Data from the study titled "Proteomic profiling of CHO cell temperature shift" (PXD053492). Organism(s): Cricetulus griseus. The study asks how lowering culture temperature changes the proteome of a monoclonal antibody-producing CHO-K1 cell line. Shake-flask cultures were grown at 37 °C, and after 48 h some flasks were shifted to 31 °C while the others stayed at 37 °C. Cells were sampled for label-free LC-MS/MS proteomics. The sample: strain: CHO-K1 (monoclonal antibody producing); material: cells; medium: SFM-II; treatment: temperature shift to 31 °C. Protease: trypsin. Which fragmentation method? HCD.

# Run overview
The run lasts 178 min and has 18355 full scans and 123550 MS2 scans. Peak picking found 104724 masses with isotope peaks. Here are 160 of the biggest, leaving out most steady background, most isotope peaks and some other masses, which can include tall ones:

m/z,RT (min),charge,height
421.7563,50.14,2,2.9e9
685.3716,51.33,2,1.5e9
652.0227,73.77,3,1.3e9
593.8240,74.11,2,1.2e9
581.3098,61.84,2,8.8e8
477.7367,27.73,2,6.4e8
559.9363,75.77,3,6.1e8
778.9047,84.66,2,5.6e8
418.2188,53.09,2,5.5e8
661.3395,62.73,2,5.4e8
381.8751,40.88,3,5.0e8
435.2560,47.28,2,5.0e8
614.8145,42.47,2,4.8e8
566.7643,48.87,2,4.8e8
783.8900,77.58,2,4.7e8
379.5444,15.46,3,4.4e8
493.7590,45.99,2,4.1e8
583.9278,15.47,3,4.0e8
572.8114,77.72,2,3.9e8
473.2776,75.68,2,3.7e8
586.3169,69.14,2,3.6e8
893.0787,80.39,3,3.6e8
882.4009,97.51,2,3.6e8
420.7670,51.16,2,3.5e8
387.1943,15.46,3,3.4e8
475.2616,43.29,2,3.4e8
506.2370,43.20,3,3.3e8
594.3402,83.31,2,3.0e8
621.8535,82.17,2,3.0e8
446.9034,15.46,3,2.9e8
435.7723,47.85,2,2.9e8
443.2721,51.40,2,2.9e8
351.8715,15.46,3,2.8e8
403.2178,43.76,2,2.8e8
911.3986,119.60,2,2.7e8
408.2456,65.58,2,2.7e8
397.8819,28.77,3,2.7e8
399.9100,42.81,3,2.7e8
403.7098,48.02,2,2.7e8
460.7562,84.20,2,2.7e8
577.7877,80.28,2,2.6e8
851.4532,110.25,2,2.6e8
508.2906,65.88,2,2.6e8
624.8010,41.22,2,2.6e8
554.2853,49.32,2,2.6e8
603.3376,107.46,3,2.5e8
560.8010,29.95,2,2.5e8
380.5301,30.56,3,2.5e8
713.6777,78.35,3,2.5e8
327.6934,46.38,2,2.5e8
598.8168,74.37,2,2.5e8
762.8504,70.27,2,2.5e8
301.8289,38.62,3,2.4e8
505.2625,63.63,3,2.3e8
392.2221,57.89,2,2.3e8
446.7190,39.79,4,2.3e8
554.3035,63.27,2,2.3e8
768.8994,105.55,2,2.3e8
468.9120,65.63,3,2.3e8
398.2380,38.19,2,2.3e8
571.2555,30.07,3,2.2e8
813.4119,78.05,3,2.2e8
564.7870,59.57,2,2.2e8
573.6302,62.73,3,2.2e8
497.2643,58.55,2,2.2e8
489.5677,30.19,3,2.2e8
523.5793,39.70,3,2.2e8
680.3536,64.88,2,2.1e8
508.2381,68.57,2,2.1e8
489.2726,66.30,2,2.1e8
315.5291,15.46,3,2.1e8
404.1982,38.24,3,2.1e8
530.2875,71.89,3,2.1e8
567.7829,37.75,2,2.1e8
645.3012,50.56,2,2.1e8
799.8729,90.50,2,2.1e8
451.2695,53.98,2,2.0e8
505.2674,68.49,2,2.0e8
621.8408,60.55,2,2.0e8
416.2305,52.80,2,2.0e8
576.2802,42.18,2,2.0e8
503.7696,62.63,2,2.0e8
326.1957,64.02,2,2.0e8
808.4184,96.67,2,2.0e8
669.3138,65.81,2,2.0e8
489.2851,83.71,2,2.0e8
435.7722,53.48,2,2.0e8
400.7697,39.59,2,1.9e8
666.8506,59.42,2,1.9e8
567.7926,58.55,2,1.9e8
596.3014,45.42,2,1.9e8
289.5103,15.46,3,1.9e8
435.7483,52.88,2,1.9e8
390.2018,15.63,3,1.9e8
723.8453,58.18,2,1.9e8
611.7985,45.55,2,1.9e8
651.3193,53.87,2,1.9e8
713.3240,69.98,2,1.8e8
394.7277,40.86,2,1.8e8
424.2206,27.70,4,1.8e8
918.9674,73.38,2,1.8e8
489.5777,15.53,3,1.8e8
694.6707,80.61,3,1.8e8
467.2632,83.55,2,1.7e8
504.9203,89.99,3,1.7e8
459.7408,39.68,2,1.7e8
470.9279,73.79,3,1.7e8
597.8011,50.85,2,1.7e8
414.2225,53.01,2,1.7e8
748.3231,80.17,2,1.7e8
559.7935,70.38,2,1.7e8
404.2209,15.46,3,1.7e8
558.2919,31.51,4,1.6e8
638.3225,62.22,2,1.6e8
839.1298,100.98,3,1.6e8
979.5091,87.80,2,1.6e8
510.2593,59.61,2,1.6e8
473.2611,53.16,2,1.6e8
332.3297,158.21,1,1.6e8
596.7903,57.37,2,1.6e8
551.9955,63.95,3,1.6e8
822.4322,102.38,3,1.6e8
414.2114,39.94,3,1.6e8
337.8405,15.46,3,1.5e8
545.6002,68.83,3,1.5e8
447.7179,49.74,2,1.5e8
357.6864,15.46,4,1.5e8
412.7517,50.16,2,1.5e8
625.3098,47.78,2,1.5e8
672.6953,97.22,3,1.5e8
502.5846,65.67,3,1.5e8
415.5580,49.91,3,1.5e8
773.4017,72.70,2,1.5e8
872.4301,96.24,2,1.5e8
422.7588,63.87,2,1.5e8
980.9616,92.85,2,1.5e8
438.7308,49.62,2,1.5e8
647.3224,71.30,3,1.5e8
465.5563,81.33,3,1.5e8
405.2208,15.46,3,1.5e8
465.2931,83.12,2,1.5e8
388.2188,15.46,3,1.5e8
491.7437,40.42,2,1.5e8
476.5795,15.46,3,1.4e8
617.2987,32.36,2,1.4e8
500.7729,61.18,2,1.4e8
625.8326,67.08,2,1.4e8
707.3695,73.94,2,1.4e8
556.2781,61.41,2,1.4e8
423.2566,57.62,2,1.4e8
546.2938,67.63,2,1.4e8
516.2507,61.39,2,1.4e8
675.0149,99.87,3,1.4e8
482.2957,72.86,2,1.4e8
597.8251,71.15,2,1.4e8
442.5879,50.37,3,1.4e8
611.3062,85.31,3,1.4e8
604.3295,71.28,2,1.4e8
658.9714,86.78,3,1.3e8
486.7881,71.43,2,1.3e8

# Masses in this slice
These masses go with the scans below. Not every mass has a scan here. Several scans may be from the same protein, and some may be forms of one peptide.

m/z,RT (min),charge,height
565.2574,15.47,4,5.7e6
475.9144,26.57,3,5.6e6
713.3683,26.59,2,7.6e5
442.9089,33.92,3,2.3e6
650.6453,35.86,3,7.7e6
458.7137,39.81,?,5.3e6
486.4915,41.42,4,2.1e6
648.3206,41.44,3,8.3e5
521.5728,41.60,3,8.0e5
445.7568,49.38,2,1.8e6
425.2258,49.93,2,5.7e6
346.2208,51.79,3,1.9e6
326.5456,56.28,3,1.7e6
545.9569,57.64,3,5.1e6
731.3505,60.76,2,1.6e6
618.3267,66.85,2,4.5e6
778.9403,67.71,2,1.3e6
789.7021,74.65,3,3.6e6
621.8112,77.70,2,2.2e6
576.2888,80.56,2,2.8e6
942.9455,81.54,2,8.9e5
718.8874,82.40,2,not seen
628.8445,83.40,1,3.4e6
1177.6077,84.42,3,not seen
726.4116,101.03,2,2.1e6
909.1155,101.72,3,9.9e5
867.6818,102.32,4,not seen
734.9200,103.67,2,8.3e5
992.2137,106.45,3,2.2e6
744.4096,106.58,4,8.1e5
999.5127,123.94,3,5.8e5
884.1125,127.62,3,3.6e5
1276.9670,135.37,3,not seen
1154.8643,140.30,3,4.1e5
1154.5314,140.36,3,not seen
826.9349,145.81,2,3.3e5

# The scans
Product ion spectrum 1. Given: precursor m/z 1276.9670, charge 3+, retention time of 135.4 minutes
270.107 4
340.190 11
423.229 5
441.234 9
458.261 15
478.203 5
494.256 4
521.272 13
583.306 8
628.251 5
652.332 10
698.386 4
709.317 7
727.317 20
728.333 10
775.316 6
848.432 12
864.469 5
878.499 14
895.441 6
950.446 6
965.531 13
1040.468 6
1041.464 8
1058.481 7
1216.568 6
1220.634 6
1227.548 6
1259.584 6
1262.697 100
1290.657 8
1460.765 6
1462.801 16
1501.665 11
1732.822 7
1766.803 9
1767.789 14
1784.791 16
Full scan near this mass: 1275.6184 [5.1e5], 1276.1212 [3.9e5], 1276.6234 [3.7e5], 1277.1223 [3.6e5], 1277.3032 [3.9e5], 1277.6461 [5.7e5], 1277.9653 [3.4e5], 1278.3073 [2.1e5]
Proposed sequence: EQPGDTVPSAQEDFPSVPLETAASLPSLSPLSTVSFK - 60%
From: Reticulon (Rtn4, A0A8C2M971), if the peptide is right
Annotated peaks: int PGD 270.107; int PLET 441.234; int PLETAA 583.306; b6 628.251; b7-H2O 709.317; b7 727.317; y8 878.499; y9 965.531; y12 1262.697; y14 1462.801; b14 1501.665; b17-H2O 1766.803; b17-NH3 1767.789; b17 1784.791

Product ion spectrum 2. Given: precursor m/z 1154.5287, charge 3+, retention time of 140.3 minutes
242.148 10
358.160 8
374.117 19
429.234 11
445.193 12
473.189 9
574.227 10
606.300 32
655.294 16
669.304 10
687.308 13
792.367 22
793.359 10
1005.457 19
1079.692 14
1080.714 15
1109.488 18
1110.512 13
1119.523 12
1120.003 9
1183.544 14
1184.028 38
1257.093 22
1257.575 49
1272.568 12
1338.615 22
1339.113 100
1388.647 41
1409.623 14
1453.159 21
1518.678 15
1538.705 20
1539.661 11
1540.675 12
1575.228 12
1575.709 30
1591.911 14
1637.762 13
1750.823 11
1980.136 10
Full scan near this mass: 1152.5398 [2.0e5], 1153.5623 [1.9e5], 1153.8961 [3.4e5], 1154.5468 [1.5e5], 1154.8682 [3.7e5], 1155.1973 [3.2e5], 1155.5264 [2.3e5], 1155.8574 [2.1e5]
Proposed sequence: LSIDEEVYFENLMQLVEHYTTDADGLC(+57.02)TR - 90%
From: Tyrosine-protein kinase (Csk, G3IIC0)
Annotated peaks: int IDE 358.160; int DEE 374.117; b4 429.234; y8-H2O++ 445.193; int DEEV 473.189; y5 606.300; b6-H2O 669.304; b6 687.308; y7 792.367; y17++ 1005.457; y10 1109.488; y19-NH3++ 1110.512; y20++ 1183.544; y21++ 1257.093; y11 1272.568; y22++ 1338.615; y12 1409.623; y15 1750.823

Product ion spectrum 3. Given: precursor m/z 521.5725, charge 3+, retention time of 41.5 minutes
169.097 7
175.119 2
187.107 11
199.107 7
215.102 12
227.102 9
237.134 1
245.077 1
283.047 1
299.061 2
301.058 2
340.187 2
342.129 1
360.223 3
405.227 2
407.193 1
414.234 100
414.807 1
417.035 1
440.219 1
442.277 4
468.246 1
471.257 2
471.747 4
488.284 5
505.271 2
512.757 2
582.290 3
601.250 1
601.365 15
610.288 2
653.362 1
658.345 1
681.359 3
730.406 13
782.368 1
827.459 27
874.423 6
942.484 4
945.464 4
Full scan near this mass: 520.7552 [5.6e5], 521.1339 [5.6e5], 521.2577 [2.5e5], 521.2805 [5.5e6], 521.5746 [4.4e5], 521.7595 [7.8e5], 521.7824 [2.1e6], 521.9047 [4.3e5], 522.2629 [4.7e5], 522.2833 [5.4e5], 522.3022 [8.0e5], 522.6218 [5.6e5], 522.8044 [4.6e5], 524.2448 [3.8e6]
Proposed sequence: DEVHVSDEFSKDR - 90%
From: Reticulon (Rtn4, A0A8C2M971)
Annotated peaks: y1 175.119; b2 245.077; y10+++ 407.193; y11+++ 440.219; y4 505.271; y10++ 610.288

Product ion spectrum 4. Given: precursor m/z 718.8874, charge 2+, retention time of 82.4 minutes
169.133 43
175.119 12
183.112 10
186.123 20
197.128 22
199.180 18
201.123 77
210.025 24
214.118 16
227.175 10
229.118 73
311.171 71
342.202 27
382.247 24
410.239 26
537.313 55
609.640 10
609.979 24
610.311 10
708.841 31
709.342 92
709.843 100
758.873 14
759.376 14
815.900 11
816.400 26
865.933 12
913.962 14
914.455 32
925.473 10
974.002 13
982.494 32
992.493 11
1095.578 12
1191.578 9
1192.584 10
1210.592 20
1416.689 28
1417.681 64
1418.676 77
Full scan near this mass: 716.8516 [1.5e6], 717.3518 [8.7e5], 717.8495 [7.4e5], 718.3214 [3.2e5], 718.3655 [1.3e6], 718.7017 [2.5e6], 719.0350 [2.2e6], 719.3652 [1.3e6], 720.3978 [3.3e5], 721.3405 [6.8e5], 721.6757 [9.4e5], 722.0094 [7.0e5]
Proposed sequence: LLDLGSDSVPPAPR - 90%
From: Reticulon (Rtn4, A0A8C2M971)
Annotated peaks: y1 175.119; a2 199.180; b2 227.175; b3 342.202; y5 537.313; y9 925.473; y10 982.494; y11 1095.578; y12-H2O 1192.584

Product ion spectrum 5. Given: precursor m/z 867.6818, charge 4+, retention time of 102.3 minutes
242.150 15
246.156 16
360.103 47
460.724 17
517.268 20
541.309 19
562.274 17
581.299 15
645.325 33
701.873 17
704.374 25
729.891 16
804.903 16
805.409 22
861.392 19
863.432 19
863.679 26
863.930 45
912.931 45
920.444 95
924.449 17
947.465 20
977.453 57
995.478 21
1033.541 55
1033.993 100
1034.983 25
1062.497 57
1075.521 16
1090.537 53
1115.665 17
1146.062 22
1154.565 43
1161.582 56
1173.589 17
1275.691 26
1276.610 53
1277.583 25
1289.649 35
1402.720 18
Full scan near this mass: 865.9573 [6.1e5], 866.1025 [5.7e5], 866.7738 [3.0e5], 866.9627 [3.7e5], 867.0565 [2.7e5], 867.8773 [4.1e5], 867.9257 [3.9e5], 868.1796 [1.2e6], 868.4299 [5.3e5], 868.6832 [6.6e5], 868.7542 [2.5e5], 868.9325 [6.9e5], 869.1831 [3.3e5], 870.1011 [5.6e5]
Proposed sequence: EVLQQQHSVQVDQLRM(+15.99)QN(+0.98)QSVEAALRMER - 30%
From: NF-kappa-B essential modulator (H671_xg20765, A0A061HX16), if the peptide is right
Annotated peaks: y10++ 581.299; y11++ 645.325; y5 704.374; b7 863.432; y19++ 1146.062; y10 1161.582; y11 1289.649

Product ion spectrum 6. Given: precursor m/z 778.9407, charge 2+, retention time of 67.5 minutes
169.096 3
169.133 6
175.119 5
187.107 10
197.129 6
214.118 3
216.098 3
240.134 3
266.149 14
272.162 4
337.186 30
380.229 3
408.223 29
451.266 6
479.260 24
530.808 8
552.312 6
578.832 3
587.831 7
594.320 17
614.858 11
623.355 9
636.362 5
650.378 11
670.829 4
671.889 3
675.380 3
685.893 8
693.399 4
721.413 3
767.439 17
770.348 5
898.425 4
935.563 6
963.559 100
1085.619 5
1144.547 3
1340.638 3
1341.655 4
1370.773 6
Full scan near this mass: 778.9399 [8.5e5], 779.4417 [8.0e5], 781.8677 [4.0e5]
Proposed sequence: KPAAGLSAAPVPPAAAAP - 90%
From: Reticulon (Rtn4, A0A8C2M971)
Annotated peaks: y2-H2O 169.096; int PV-CO 169.133; y2 187.107; int PV 197.129; int AAA 214.118; y3-H2O 240.134; int PPA 266.149; int LSA 272.162; int PPAA 337.186; b5-NH3 408.223; int PPAAAA 479.260; b12++ 530.808; y7 594.320; b14++ 614.858; b15++ 650.378; b16++ 685.893; y8 693.399; b17++ 721.413; b9 767.439; a11 935.563; b11 963.559; b16 1370.773

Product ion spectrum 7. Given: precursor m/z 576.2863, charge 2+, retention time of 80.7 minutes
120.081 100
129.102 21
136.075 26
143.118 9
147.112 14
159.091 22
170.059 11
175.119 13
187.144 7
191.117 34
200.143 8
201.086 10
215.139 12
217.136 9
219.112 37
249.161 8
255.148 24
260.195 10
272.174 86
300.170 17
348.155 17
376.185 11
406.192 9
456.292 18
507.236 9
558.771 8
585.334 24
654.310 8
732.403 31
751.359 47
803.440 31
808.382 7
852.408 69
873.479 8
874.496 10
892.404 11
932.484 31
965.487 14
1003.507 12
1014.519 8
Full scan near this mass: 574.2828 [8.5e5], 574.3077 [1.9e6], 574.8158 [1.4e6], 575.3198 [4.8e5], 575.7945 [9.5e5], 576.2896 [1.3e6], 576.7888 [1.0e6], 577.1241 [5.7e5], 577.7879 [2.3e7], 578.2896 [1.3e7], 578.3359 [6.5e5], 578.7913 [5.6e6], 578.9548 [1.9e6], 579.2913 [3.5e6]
Proposed sequence: WITPFTSGDK - 99%
From: Short-chain specific acyl-CoA dehydrogenase, mitochondrial (Acads, G3HI59)
Annotated peaks: imm F 120.081; y1-H2O 129.102; y1 147.112; imm W 159.091; int IT-CO 187.144; int IT 215.139; a2 272.174; b2 300.170; y7++ 376.185; y4 406.192; y5 507.236; y6 654.310; y7 751.359; y8 852.408; y9 965.487

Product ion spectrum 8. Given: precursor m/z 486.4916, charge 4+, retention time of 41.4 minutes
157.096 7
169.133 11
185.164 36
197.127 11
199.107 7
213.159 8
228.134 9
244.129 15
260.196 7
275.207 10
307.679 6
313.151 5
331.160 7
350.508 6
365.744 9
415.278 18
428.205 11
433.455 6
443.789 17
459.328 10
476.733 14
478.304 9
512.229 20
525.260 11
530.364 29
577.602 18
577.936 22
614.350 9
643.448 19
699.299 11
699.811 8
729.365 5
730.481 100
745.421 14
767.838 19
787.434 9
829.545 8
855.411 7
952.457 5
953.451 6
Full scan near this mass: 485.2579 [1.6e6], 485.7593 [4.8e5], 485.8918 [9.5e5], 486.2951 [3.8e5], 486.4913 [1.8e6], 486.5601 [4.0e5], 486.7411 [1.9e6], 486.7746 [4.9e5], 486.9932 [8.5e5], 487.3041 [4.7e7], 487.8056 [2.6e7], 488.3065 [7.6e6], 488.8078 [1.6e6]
Proposed sequence: LVPVHYDETEAEREQK - 60%
From: Neuroguidin (Ngdn, G3HDG3), if the peptide is right
Annotated peaks: a2 185.164; b2 213.159; y14++++ 433.455; y12+++ 512.229; y14+++ 577.602; y14+++ M+1 577.936; y12++ 767.838
Probably co-isolated: SGVSLAALKK, 2+, precursor 487.30. Ions: b3 244.129; y2 275.207; b4 331.160; y4 459.328; y5 530.364; y6 643.448; y7 730.481; y8 829.545

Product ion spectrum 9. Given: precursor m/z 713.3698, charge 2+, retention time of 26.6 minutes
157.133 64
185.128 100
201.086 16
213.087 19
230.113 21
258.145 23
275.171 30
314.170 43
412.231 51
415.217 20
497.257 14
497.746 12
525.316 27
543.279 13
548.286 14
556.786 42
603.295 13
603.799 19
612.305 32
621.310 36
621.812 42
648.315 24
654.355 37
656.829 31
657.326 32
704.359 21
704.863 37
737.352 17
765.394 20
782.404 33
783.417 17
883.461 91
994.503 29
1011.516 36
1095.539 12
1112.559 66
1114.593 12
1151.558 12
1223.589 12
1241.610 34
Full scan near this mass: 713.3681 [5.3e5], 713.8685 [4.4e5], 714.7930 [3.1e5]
Proposed sequence: LAETQTQELHQK - 99%
From: Diablo IAP-binding mitochondrial protein (H671_4g12199, A0A061IA34)
Annotated peaks: a2 157.133; b2 185.128; int AE 201.086; int TQ 230.113; y2-NH3 258.145; y2 275.171; b3 314.170; y3 412.231; b4 415.217; y8-H2O++ 497.257; y8-NH3++ 497.746; y4 525.316; b5 543.279; y9++ 556.786; y10-H2O++ 612.305; y10++ 621.310; y10++ M+1 621.812; y11-NH3++ 648.315; y5 654.355; y11++ 656.829; y11++ M+1 657.326; precursor-H2O++ 704.359; precursor-NH3++ 704.863; y6-NH3 765.394; y6 782.404; y7 883.461; y8-NH3 994.503; y8 1011.516; y9-NH3 1095.539; y9 1112.559; b10 1151.558; y10-H2O 1223.589; y10 1241.610

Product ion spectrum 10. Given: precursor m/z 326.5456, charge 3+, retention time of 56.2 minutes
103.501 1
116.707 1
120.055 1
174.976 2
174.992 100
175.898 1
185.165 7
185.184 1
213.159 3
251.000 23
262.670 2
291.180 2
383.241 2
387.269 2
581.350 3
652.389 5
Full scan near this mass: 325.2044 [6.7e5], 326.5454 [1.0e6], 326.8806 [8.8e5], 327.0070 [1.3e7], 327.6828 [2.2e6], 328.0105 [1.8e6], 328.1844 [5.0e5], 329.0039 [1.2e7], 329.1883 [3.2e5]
Proposed sequence: LVIAGHVLR - 99%
From: Short-chain specific acyl-CoA dehydrogenase, mitochondrial (Acads, G3HI59)
Annotated peaks: a2 185.165; b2 213.159; y4++ 262.670; y5++ 291.180; y7++ 383.241; y3 387.269; y5 581.350; y6 652.389

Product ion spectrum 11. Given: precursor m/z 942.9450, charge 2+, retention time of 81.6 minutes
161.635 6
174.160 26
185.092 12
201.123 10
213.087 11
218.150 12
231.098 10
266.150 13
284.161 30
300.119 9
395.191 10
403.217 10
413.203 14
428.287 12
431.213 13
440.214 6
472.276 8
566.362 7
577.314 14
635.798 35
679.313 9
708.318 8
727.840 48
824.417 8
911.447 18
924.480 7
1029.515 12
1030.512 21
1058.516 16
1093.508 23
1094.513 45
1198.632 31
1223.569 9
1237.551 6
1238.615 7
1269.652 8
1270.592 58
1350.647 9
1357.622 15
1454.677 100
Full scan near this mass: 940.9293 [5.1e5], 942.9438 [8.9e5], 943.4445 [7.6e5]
Proposed sequence: LSTEPSPDFSNYSEIAK - 99%
From: Reticulon (Rtn4, A0A8C2M971)
Annotated peaks: int PS 185.092; b2 201.123; int PD 213.087; y2 218.150; int TE 231.098; b3-H2O 284.161; int SPD 300.119; a4 403.217; b4-H2O 413.203; b4 431.213; y11++ 635.798; y12++ 679.313; y13++ 727.840; y7 824.417; y8 911.447; y9 1058.516; y11 1270.592; y12 1357.622; y13 1454.677

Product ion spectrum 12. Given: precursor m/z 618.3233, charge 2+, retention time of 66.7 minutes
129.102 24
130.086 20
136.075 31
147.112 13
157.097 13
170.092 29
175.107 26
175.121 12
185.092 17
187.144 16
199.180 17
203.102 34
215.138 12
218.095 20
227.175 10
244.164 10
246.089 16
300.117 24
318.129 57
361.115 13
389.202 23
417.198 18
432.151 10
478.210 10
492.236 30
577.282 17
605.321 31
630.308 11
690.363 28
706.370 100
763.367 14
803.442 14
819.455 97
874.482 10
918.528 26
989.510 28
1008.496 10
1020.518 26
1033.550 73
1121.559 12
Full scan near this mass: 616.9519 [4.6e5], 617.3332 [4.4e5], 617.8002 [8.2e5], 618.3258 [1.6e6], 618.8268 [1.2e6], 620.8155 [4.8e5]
Proposed sequence: TTDVLTITTDR - 99%
From: Mitochondrial ribosomal protein S35 (A0A8C2MKH3)
Annotated peaks: a2 175.107; y1 175.121; b2-H2O 185.092; int LT-CO 187.144; b2 203.102; int LT 215.138; b3-H2O 300.117; b3 318.129; a4 389.202; b4 417.198; y4 492.236; y5 605.321; y6 706.370; y7 819.455; y8 918.528; y9 1033.550

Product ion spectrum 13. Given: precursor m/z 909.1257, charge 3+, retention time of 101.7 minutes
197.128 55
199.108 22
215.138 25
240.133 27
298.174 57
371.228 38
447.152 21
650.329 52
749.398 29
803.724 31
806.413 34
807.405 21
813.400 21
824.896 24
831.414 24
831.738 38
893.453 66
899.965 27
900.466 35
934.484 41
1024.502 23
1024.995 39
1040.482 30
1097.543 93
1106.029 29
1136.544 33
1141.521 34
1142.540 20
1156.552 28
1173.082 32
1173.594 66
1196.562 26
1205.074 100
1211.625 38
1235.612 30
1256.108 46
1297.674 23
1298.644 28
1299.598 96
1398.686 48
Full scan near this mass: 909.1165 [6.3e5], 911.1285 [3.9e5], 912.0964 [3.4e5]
Proposed sequence: EKIPLQMEELN(+0.98)TSIYSNDGLLTSK as its M+1 isotope - 50%; alternatively EKIPLQMEELNTSIYSNDGLLTSK as its M+2 isotope - 35%; alternatively EKIPLQ(+0.98)MEELNTSIYSNDGLLTSK as its M+1 isotope - 5%
From: Reticulon (Rtn4, A0A8C2M971)
Annotated peaks, taking the likeliest candidate: b2-H2O 240.133; b3 371.228; y9 934.484; y10 1097.543; b10 1211.625; y12 1297.674; y13 1398.686

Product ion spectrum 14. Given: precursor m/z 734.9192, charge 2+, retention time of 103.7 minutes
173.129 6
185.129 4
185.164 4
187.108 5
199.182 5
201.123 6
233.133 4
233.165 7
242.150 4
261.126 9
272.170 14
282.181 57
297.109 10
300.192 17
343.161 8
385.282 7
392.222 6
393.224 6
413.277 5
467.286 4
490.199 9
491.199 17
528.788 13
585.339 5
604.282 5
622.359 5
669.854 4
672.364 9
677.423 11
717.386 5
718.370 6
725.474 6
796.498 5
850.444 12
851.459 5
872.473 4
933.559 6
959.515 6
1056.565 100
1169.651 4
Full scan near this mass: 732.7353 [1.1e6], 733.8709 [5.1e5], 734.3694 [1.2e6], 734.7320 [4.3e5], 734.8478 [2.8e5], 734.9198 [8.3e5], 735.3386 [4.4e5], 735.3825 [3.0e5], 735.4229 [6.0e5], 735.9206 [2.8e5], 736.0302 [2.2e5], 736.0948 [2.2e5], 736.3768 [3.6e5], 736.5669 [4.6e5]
Proposed sequence: VSLLPSSISALEPR - 99%
From: Reticulon (Rtn4, A0A8C2M971)
Annotated peaks: int SL-CO 173.129; int AL 185.129; b2 187.108; int SL 201.123; y2 272.170; b3-H2O 282.181; b3 300.192; a4 385.282; y7++ 393.224; b4 413.277; y10++ 528.788; y5 585.339; y6 672.364; y8 872.473; y9 959.515; y10 1056.565; y11 1169.651

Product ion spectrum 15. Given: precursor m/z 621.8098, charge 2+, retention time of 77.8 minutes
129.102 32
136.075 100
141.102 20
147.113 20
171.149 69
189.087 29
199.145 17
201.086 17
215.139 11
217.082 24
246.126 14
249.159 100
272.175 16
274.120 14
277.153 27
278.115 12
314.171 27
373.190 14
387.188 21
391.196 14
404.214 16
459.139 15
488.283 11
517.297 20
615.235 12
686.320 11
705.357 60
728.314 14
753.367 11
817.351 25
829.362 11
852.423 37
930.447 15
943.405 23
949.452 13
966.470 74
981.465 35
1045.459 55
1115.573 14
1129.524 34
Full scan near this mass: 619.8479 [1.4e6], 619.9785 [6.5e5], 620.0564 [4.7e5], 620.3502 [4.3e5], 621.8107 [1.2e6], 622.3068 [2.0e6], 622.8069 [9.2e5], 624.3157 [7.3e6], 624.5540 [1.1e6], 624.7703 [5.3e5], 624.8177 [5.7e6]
Proposed sequence: IYNFGMIQEK - 99%
From: Very long-chain specific acyl-CoA dehydrogenase, mitochondrial (Acadvl, G3GYA2)
Annotated peaks: y1-H2O 129.102; imm Y 136.075; y1 147.113; a2 249.159; b2 277.153; b3-H2O 373.190; y3-NH3 387.188; b3 391.196; y3 404.214; y4 517.297; y6 705.357; y7 852.423; b8-H2O 949.452; y8 966.470; y9 1129.524

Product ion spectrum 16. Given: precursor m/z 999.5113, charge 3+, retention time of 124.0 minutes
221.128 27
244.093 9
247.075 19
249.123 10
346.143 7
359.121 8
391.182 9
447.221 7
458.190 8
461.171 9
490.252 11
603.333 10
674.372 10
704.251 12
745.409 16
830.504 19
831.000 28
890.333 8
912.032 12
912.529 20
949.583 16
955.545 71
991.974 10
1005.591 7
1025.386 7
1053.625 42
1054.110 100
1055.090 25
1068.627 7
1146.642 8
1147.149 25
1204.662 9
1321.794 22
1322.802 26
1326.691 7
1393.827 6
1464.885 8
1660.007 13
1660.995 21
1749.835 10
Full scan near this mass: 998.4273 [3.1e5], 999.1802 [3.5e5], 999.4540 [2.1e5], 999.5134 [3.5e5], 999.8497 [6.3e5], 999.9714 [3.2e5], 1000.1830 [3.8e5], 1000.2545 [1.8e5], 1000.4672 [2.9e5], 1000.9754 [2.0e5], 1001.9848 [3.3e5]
Proposed sequence: no confident match

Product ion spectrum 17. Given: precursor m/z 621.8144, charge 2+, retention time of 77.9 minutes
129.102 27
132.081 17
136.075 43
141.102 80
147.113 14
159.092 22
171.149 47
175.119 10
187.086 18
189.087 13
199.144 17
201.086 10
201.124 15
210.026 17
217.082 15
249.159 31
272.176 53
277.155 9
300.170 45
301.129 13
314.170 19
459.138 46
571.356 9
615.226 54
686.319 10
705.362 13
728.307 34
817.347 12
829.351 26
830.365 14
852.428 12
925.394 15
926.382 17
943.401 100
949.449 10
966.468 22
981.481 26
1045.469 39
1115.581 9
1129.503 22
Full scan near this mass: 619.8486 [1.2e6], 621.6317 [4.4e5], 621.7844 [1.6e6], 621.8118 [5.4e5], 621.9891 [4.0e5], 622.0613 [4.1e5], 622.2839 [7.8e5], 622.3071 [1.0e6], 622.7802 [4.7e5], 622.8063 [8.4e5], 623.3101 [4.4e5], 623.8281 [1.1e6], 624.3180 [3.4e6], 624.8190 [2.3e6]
The same precursor as scan 15 and at about the same time. The peaks in common include that scan's b2, y1, y6, y7 and y8.
Proposed sequence: IYNFGMIQEK - 90%
From: Very long-chain specific acyl-CoA dehydrogenase, mitochondrial (Acadvl, G3GYA2)
Annotated peaks: y1-H2O 129.102; imm Y 136.075; y1 147.113; a2 249.159; b2 277.155; y6 705.362; y7 852.428; y8 966.468

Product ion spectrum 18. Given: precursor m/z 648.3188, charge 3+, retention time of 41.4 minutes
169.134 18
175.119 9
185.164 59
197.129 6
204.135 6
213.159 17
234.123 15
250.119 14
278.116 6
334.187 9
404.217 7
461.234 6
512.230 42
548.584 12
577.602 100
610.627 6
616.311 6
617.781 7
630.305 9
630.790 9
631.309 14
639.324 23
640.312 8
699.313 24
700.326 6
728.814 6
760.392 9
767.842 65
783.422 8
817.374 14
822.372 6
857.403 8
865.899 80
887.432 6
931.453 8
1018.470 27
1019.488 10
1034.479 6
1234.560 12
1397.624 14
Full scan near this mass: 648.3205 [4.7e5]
Proposed sequence: LVPVHYDETEAEREQK - 90%
From: Neuroguidin (Ngdn, G3HDG3)
Annotated peaks: int VP-CO 169.134; a2 185.164; int VP 197.129; b2 213.159; int PVH 334.187; y3 404.217; y14+++ 577.602; y15+++ 610.627; y10++ 617.781; y11++ 699.313; y6 760.392; y12++ 767.842; y13++ 817.374; y14-NH3++ 857.403; y14++ 865.899; y10 1234.560; y11 1397.624

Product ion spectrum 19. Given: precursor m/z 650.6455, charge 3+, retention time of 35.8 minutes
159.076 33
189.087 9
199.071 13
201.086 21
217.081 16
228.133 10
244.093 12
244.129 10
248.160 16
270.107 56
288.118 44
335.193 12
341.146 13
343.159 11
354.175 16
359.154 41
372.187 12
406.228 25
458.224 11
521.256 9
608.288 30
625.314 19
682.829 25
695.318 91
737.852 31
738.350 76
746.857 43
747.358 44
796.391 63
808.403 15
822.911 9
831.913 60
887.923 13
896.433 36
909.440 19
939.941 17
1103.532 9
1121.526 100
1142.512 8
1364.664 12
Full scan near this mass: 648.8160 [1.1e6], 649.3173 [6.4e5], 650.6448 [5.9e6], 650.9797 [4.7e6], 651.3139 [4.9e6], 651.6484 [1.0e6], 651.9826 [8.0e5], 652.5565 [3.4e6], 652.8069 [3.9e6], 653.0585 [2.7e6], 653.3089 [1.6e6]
Proposed sequence: ASEAVQDKPDTLSSDASTK - 99%
From: Very long-chain specific acyl-CoA dehydrogenase, mitochondrial (Acadvl, G3GYA2)
Annotated peaks: b2 159.076; int ST 189.087; int SE-H2O 199.071; int EA 201.086; int SE 217.081; int VQ 228.133; int QD 244.093; int DK 244.129; y2 248.160; b3-H2O 270.107; b3 288.118; y3 335.193; b4-H2O 341.146; int VQD 343.159; b4 359.154; int QDK 372.187; y4 406.228; b5 458.224; y5 521.256; y6 608.288; y12++ 625.314; y13++ 682.829; y7 695.318; y14-H2O++ 737.852; y14-NH3++ 738.350; y14++ 746.857; y14++ M+1 747.358; y15++ 796.391; y8 808.403; y16-H2O++ 822.911; y16++ 831.913; y17-NH3++ 887.923; y17++ 896.433; y9 909.440; y18++ 939.941; y11-H2O 1103.532; y11 1121.526; y13 1364.664

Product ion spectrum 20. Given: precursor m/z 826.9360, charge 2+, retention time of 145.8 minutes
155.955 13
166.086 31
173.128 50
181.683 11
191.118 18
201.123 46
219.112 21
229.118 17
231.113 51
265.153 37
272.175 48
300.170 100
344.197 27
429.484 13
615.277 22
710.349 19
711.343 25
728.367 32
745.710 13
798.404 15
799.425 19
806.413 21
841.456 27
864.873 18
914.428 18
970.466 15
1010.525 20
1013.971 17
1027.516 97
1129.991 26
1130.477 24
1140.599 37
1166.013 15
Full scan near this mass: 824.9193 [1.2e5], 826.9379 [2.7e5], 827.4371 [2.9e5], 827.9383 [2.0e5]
Proposed sequence: IWISNGGIADIFTVF - 99%
From: Very long-chain specific acyl-CoA dehydrogenase, mitochondrial (Acadvl, G3GYA2)
Annotated peaks: y1 166.086; int IS-CO 173.128; int IS 201.123; int DI 229.118; y2 265.153; a2 272.175; b2 300.170; b7-NH3 711.343; b7 728.367; b8 841.456; b10 1027.516; b11 1140.599

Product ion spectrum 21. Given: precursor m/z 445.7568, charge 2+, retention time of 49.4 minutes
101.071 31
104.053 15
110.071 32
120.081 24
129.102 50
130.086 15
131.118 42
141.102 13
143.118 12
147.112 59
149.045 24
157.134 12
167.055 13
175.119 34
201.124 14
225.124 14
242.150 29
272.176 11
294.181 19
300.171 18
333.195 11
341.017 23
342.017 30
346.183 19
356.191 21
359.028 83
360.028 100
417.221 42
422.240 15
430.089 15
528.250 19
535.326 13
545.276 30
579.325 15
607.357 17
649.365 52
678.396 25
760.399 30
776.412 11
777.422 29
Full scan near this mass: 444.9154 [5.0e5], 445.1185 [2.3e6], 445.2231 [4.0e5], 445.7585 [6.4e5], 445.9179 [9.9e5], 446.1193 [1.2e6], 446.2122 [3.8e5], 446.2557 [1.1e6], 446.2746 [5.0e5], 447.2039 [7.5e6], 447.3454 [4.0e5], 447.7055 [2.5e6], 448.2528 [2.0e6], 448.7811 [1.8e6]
Proposed sequence: LQNIQFK - 99%
From: Short-chain specific acyl-CoA dehydrogenase, mitochondrial (Acads, G3HI59)
Annotated peaks: imm Q 101.071; imm F 120.081; y1-H2O 129.102; y1-NH3 130.086; y1 147.112; b2-NH3 225.124; b2 242.150; y2 294.181; b3 356.191; y3 422.240; y4 535.326; b5-H2O 579.325; y5 649.365; y6-NH3 760.399; y6 777.422

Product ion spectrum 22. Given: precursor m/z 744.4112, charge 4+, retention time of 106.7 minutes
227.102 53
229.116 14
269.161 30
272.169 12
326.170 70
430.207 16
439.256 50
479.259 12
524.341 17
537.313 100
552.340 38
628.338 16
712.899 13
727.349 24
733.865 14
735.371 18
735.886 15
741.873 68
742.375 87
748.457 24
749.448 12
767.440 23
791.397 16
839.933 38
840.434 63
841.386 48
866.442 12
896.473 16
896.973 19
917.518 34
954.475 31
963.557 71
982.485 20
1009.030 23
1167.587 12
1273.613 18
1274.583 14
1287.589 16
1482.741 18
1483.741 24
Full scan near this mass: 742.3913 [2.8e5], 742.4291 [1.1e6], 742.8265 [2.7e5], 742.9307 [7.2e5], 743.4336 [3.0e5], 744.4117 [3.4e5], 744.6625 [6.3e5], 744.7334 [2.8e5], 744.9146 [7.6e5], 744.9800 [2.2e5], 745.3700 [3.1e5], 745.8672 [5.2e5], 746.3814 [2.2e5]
Proposed sequence: KPAAGLSAAPVPPAAAAPLLDLGSDSVPPAPR - 60%
From: Reticulon (Rtn4, A0A8C2M971), if the peptide is right
Annotated peaks: y5++ 269.161; y2 272.169; int PLLD 439.256; int PPAAAA 479.259; y5 537.313; int PLLDL 552.340; b17-NH3++ 712.899; b9 767.440; b11 963.557; y10 982.485

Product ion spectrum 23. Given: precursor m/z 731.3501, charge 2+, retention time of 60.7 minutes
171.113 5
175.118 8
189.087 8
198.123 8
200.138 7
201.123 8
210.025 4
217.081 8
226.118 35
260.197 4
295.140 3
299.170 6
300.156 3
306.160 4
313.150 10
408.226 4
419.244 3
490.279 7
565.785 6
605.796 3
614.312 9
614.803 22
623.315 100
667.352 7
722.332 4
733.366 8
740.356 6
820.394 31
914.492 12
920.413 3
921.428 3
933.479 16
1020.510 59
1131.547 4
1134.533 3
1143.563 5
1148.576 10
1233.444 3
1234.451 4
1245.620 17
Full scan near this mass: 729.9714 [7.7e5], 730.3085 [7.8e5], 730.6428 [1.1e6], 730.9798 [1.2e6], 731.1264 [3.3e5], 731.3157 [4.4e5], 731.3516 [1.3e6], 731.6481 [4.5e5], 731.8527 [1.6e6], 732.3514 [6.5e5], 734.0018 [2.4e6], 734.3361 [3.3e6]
Proposed sequence: SEPQSLSNEALMR - 99%
From: Diablo IAP-binding mitochondrial protein (H671_4g12199, A0A061IA34)
Annotated peaks: y1 175.118; a2 189.087; int PQ-CO 198.123; int SL 201.123; b2 217.081; int PQ 226.118; int PQS-H2O 295.140; y2 306.160; int PQS 313.150; y3 419.244; y4 490.279; y10-H2O++ 565.785; y11-H2O++ 614.312; y11-NH3++ 614.803; y11++ 623.315; y6 733.366; y7 820.394; y8 933.479; y9 1020.510; y10-NH3 1131.547; y10 1148.576; y11 1245.620

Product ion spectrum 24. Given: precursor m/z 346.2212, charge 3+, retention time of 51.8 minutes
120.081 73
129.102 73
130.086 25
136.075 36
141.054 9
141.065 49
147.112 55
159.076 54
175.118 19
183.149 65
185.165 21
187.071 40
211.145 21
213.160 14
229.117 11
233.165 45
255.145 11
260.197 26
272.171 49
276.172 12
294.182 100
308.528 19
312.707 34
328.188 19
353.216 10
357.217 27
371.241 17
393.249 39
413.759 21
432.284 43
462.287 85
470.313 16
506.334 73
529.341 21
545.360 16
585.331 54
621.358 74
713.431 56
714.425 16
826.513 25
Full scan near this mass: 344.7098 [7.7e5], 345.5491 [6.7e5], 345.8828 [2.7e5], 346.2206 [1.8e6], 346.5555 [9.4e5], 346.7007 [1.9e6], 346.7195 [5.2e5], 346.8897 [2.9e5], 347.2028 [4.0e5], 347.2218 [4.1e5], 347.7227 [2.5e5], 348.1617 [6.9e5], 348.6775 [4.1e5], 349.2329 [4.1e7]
Proposed sequence: IPLKDVVPR - 99%
From: Tyrosine-protein kinase (Csk, G3IIC0)
Annotated peaks: y1 175.118; a2 183.149; b2 211.145; y2-NH3 255.145; y2 272.171; y8+++ 308.528; y6++ 357.217; y3 371.241; y7++ 413.759; y8++ 462.287; y4 470.313; y5 585.331; y6 713.431; y7 826.513

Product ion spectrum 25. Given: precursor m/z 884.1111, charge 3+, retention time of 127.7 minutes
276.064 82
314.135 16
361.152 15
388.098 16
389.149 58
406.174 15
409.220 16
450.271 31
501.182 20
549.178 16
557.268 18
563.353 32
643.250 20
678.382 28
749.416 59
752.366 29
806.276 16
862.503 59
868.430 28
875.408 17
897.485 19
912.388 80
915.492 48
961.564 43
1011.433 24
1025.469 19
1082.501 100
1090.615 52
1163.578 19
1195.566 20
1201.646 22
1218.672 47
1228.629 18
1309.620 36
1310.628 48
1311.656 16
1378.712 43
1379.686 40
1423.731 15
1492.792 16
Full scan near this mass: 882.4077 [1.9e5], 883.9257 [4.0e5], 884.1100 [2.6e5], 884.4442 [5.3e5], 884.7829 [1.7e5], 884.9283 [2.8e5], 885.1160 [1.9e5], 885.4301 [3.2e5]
Proposed sequence: ELGAFGLQVPSELGGLGLC(+57.02)NTQYAR - 90%
From: Very long-chain specific acyl-CoA dehydrogenase, mitochondrial (Acadvl, G3GYA2)
Annotated peaks: int PSE 314.135; y3 409.220; b6-H2O 557.268; y6 752.366; y16++ 868.430; b9-H2O 897.485; y7 912.388; b9 915.492; y8 1025.469; y9 1082.501; y10 1195.566; b12 1228.629; y12 1309.620; y12 M+1 1310.628

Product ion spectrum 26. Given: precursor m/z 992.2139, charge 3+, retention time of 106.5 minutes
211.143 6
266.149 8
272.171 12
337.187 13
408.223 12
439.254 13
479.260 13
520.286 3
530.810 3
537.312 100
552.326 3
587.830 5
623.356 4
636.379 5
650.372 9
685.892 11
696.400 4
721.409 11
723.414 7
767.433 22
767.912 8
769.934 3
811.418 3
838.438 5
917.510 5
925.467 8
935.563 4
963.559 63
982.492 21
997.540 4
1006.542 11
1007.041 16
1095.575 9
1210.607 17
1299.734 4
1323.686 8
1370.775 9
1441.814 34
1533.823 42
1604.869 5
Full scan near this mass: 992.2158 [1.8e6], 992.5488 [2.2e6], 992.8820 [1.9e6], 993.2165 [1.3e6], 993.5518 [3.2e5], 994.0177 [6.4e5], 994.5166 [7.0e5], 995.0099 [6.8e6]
Against scan 6, this peptide measures about 1417.75 Da heavier. Shared peaks include that scan's b9, b11, b12++, b15++, b16, b16++ and b17++. Moved by the same mass: scan 6's y2 to 1604.869 (y16 here).
Proposed sequence: KPAAGLSAAPVPPAAAAPLLDLGSDSVPPAPR - 99%
From: Reticulon (Rtn4, A0A8C2M971)
Annotated peaks: int PL 211.143; int PPA 266.149; y2 272.171; int PPAA 337.187; b5-NH3 408.223; int PLLD 439.254; int PPAAAA 479.260; y5-NH3 520.286; b12++ 530.810; y5 537.312; y6 636.379; b15++ 650.372; b16++ 685.892; b8 696.400; b17++ 721.409; y7 723.414; b9 767.433; b18++ 769.934; y8 838.438; y9 925.467; a11 935.563; b11 963.559; y10 982.492; y21-H2O++ 997.540; y21++ 1006.542; y21++ M+1 1007.041; y11 1095.575; y12 1210.607; b15 1299.734; y13 1323.686; b16 1370.775; b17 1441.814; y15 1533.823; y16 1604.869

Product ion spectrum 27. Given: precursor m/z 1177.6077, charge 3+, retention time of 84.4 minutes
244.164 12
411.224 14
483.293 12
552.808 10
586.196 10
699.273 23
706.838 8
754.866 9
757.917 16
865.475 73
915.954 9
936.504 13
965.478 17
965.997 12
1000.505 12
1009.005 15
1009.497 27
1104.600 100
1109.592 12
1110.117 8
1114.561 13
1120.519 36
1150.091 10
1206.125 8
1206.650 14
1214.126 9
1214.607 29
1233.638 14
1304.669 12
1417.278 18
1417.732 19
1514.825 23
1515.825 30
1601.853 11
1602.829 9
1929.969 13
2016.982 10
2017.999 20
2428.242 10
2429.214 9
Proposed sequence: LPEDDEPPARPPPPPPAGVSPLAEPAAPPSTPAAPK - 90%
From: Reticulon (Rtn4, A0A8C2M971)
Annotated peaks: y2 244.164; int PLAE 411.224; y5 483.293; y12++ 552.808; int PEDDE 586.196; b6 699.273; b14++ 754.866; y16++ 757.917; y9 865.475; b18++ 915.954; y10 936.504; b19++ 965.478; b20-NH3++ 1000.505; b20++ 1009.005; y12 1104.600; b10 1120.519; b24++ 1214.126; y13 1233.638; y14 1304.669; y16 1514.825; y16 M+1 1515.825; y17 1601.853; b19 1929.969; b20 2016.982; b20 M+1 2017.999

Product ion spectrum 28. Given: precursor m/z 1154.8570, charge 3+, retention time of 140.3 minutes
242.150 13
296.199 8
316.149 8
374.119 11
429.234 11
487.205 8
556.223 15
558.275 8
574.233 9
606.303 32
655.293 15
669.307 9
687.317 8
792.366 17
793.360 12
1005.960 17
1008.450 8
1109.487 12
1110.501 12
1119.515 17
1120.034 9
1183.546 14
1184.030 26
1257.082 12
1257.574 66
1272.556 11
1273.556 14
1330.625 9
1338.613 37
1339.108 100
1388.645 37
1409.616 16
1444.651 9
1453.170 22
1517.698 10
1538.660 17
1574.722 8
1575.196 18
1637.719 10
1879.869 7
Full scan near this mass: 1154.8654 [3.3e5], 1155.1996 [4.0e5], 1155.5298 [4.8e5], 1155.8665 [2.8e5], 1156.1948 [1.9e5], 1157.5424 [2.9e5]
Relative to scan 2, this peptide measures about 0.98 Da heavier. Shared peaks include scan 2's b4, b6, y5, y7, y10, y11 and y12. Shifted by that mass, divided by the ion's charge: that scan's y17++ to 1005.960, y20++ to 1184.030, y21++ to 1257.574, y22++ to 1339.108.
Proposed sequence: LSIDEEVYFENLMQ(+0.98)LVEHYTTDADGLC(+57.02)TR - 90%; alternatively LSIDEEVYFEN(+0.98)LMQLVEHYTTDADGLC(+57.02)TR - 5%
From: Tyrosine-protein kinase (Csk, G3IIC0)
Annotated peaks, taking the likeliest candidate: b3-H2O 296.199; int SID 316.149; int DEE 374.119; b4 429.234; int IDEE 487.205; b5 558.275; y5 606.303; b6-H2O 669.307; b6 687.317; y7 792.366; y17++ 1005.960; y9 1008.450; y10 1109.487; y19-H2O++ 1110.501; y19++ 1119.515; y20++ 1184.030; y21++ 1257.574; y11 1272.556; y11 M+1 1273.556; y22++ 1339.108; y23++ 1388.645; y12 1409.616; y24-NH3++ 1444.651; y24++ 1453.170; y25++ 1517.698; y13 1538.660; y26++ 1575.196; y14 1637.719; y16 1879.869

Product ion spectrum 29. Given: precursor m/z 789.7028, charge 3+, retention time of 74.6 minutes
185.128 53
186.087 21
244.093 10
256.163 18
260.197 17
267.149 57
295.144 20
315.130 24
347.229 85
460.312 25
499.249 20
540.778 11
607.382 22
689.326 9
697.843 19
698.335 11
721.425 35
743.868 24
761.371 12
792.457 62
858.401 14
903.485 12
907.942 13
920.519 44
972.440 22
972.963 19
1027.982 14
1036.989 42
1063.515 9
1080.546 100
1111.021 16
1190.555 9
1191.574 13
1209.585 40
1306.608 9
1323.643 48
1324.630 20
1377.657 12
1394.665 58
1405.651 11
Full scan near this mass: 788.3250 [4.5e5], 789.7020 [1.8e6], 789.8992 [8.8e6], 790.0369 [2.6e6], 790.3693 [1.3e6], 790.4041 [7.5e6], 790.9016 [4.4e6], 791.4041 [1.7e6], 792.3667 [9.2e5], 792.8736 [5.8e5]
Proposed sequence: FFEEVNDPAKNDSLEQVEEK - 90%
From: Very long-chain specific acyl-CoA dehydrogenase, mitochondrial (Acadvl, G3GYA2)
Annotated peaks: a2 267.149; b2 295.144; y13++ 743.868; y6 761.371; y15++ 858.401; y16++ 907.942; b17-H2O++ 972.963; y18-H2O++ 1027.982; y18++ 1036.989; b19++ 1111.021; y10 1190.555
Probably co-isolated: AIANEC(+57.02)QANFISIK, 2+, precursor 789.90. Ions: b2 185.128; b3 256.163; y2 260.197; y3 347.229; y4 460.312; b5 499.249; y5 607.382; y6 721.425; y7 792.457; y8 920.519; y9 1080.546; y11 1323.643; y12 1394.665

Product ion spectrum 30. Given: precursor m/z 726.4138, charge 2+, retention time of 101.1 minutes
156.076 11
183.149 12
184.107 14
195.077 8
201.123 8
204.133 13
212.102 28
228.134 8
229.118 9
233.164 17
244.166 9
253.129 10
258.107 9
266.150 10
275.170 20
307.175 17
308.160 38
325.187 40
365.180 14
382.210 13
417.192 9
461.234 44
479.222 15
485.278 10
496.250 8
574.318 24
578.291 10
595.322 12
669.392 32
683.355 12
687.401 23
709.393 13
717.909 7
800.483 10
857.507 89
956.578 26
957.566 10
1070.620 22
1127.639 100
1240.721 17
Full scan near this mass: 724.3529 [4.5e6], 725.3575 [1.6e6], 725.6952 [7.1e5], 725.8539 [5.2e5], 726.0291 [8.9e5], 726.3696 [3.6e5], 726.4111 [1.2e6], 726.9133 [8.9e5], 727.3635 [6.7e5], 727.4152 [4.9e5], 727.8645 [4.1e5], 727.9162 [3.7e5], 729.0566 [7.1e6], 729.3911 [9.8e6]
Proposed sequence: NPLGNVGLLIGEAGK - 99%
From: Very long-chain specific acyl-CoA dehydrogenase, mitochondrial (Acadvl, G3GYA2)
Annotated peaks: a2 184.107; b2-NH3 195.077; y2 204.133; b2 212.102; int GEA 258.107; y3 275.170; b3-H2O 307.175; b3-NH3 308.160; b3 325.187; b4-NH3 365.180; b4 382.210; y5 461.234; b5-NH3 479.222; b5 496.250; y6 574.318; b6-NH3 578.291; b6 595.322; y14++ 669.392; y7 687.401; y8 800.483; y9 857.507; y10 956.578; y11 1070.620; y12 1127.639; y13 1240.721

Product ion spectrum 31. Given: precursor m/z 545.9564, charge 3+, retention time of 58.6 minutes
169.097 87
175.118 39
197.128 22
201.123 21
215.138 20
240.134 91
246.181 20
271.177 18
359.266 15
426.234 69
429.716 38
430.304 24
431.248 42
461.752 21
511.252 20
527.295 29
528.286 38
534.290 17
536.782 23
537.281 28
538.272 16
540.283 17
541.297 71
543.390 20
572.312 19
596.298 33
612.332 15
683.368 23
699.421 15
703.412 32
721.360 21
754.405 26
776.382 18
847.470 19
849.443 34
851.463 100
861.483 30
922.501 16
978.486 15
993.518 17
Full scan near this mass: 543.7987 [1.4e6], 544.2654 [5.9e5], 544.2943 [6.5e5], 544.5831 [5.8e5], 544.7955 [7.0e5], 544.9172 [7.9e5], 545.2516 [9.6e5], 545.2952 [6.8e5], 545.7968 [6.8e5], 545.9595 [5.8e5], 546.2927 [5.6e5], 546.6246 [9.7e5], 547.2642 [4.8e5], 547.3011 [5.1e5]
Proposed sequence: HQVQIDHYLGLANK - 90%
From: Reticulon (Rtn4, A0A8C2M971)
Annotated peaks: b7++ 429.716; b8++ 511.252; precursor-NH3+++ 540.283; y10++ 572.312; b10++ 596.298; b6 721.360

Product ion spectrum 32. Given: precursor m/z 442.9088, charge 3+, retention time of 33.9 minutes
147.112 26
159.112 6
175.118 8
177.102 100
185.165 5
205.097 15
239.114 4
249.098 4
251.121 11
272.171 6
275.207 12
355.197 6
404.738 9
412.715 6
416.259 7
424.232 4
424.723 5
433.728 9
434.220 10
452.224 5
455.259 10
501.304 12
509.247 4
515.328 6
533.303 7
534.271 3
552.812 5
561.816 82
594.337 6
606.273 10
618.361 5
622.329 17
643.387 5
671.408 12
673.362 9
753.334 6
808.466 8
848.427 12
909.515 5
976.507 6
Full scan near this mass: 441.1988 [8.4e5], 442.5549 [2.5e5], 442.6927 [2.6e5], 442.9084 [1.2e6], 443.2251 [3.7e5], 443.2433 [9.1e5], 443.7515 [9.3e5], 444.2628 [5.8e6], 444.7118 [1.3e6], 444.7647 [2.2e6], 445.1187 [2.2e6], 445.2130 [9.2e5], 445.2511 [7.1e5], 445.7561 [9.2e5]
Proposed sequence: GFGGVTHGLPEKK - 99%
From: Very long-chain specific acyl-CoA dehydrogenase, mitochondrial (Acadvl, G3GYA2)
Annotated peaks: y1 147.112; a2 177.102; b2 205.097; int TH 239.114; y2 275.207; int PEK 355.197; y7++ 404.738; y8++ 455.259; y4 501.304; y10++ 533.303; y11-H2O++ 552.812; y11++ 561.816; y6 671.408; y7 808.466; y8 909.515

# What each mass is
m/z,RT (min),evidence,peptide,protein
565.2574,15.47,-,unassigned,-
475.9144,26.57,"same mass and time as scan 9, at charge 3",LAETQTQELHQK,Diablo IAP-binding mitochondrial protein (A0A061IA34)
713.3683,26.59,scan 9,LAETQTQELHQK,Diablo IAP-binding mitochondrial protein (A0A061IA34)
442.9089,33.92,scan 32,GFGGVTHGLPEKK,Acadvl
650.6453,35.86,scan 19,ASEAVQDKPDTLSSDASTK,Acadvl
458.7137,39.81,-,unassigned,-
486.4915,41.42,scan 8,LVPVHYDETEAEREQK (uncertain),"Ngdn, if the peptide is right"
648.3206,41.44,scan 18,LVPVHYDETEAEREQK,Ngdn
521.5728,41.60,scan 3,DEVHVSDEFSKDR,Rtn4
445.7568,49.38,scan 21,LQNIQFK,Acads
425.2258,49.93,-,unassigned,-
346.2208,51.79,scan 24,IPLKDVVPR,Csk
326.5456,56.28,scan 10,LVIAGHVLR,Acads
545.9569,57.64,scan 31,HQVQIDHYLGLANK,Rtn4
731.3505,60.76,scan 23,SEPQSLSNEALMR,Diablo IAP-binding mitochondrial protein (A0A061IA34)
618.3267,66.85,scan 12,TTDVLTITTDR,Mitochondrial ribosomal protein S35 (A0A8C2MKH3)
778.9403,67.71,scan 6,KPAAGLSAAPVPPAAAAP,Rtn4
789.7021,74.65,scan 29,FFEEVNDPAKNDSLEQVEEK,Acadvl
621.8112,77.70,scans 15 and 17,IYNFGMIQEK,Acadvl
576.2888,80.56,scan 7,WITPFTSGDK,Acads
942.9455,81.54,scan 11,LSTEPSPDFSNYSEIAK,Rtn4
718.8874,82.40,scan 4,LLDLGSDSVPPAPR,Rtn4
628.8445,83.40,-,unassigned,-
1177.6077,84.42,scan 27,LPEDDEPPARPPPPPPAGVSPLAEPAAPPSTPAAPK,Rtn4
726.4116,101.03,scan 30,NPLGNVGLLIGEAGK,Acadvl
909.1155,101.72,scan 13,EKIPLQMEELN(+0.98)TSIYSNDGLLTSK as its M+1 isotope (uncertain),Rtn4
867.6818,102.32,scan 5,EVLQQQHSVQVDQLRM(+15.99)QN(+0.98)QSVEAALRMER (only a guess),"NF-kappa-B essential modulator (A0A061HX16), if the peptide is right"
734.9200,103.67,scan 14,VSLLPSSISALEPR,Rtn4
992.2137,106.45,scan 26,KPAAGLSAAPVPPAAAAPLLDLGSDSVPPAPR,Rtn4
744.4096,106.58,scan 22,KPAAGLSAAPVPPAAAAPLLDLGSDSVPPAPR (uncertain),"Rtn4, if the peptide is right"
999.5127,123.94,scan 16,unassigned,-
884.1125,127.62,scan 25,ELGAFGLQVPSELGGLGLC(+57.02)NTQYAR,Acadvl
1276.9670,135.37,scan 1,EQPGDTVPSAQEDFPSVPLETAASLPSLSPLSTVSFK (uncertain),"Rtn4, if the peptide is right"
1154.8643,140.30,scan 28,LSIDEEVYFENLMQ(+0.98)LVEHYTTDADGLC(+57.02)TR (site uncertain),Csk
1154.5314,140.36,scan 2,LSIDEEVYFENLMQLVEHYTTDADGLC(+57.02)TR,Csk
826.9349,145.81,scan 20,IWISNGGIADIFTVF,Acadvl

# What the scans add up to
- Scans 2, 24 and 28: 2 peptides of Tyrosine-protein kinase (Csk, G3IIC0). These scans cover residues 138-166 and 390-398 of its 450 residues.
- Scans 3, 4, 6, 11, 13, 14, 26, 27 and 31: 9 peptides of Reticulon (Rtn4, A0A8C2M971). These scans cover residues 62-93, 132-167, 691-707, 808-831, 910-922, 928-941 and 1138-1151 of its 1172 residues. Scans 1 and 22 may belong here too.
- Scans 7, 10 and 21: 3 peptides of Short-chain specific acyl-CoA dehydrogenase, mitochondrial (Acads, G3HI59). These scans cover residues 139-148, 307-313 and 400-408 of its 412 residues.
- Scans 9 and 23: 2 peptides of Diablo IAP-binding mitochondrial protein (H671_4g12199, A0A061IA34). These scans cover residues 88-100 and 233-244 of its 264 residues.
- Scans 15, 17, 19, 20, 25, 29, 30 and 32: 7 peptides of Very long-chain specific acyl-CoA dehydrogenase, mitochondrial (Acadvl, G3GYA2). These scans cover residues 41-59, 109-128, 135-159, 245-259, 284-296, 370-379 and 490-504 of its 652 residues.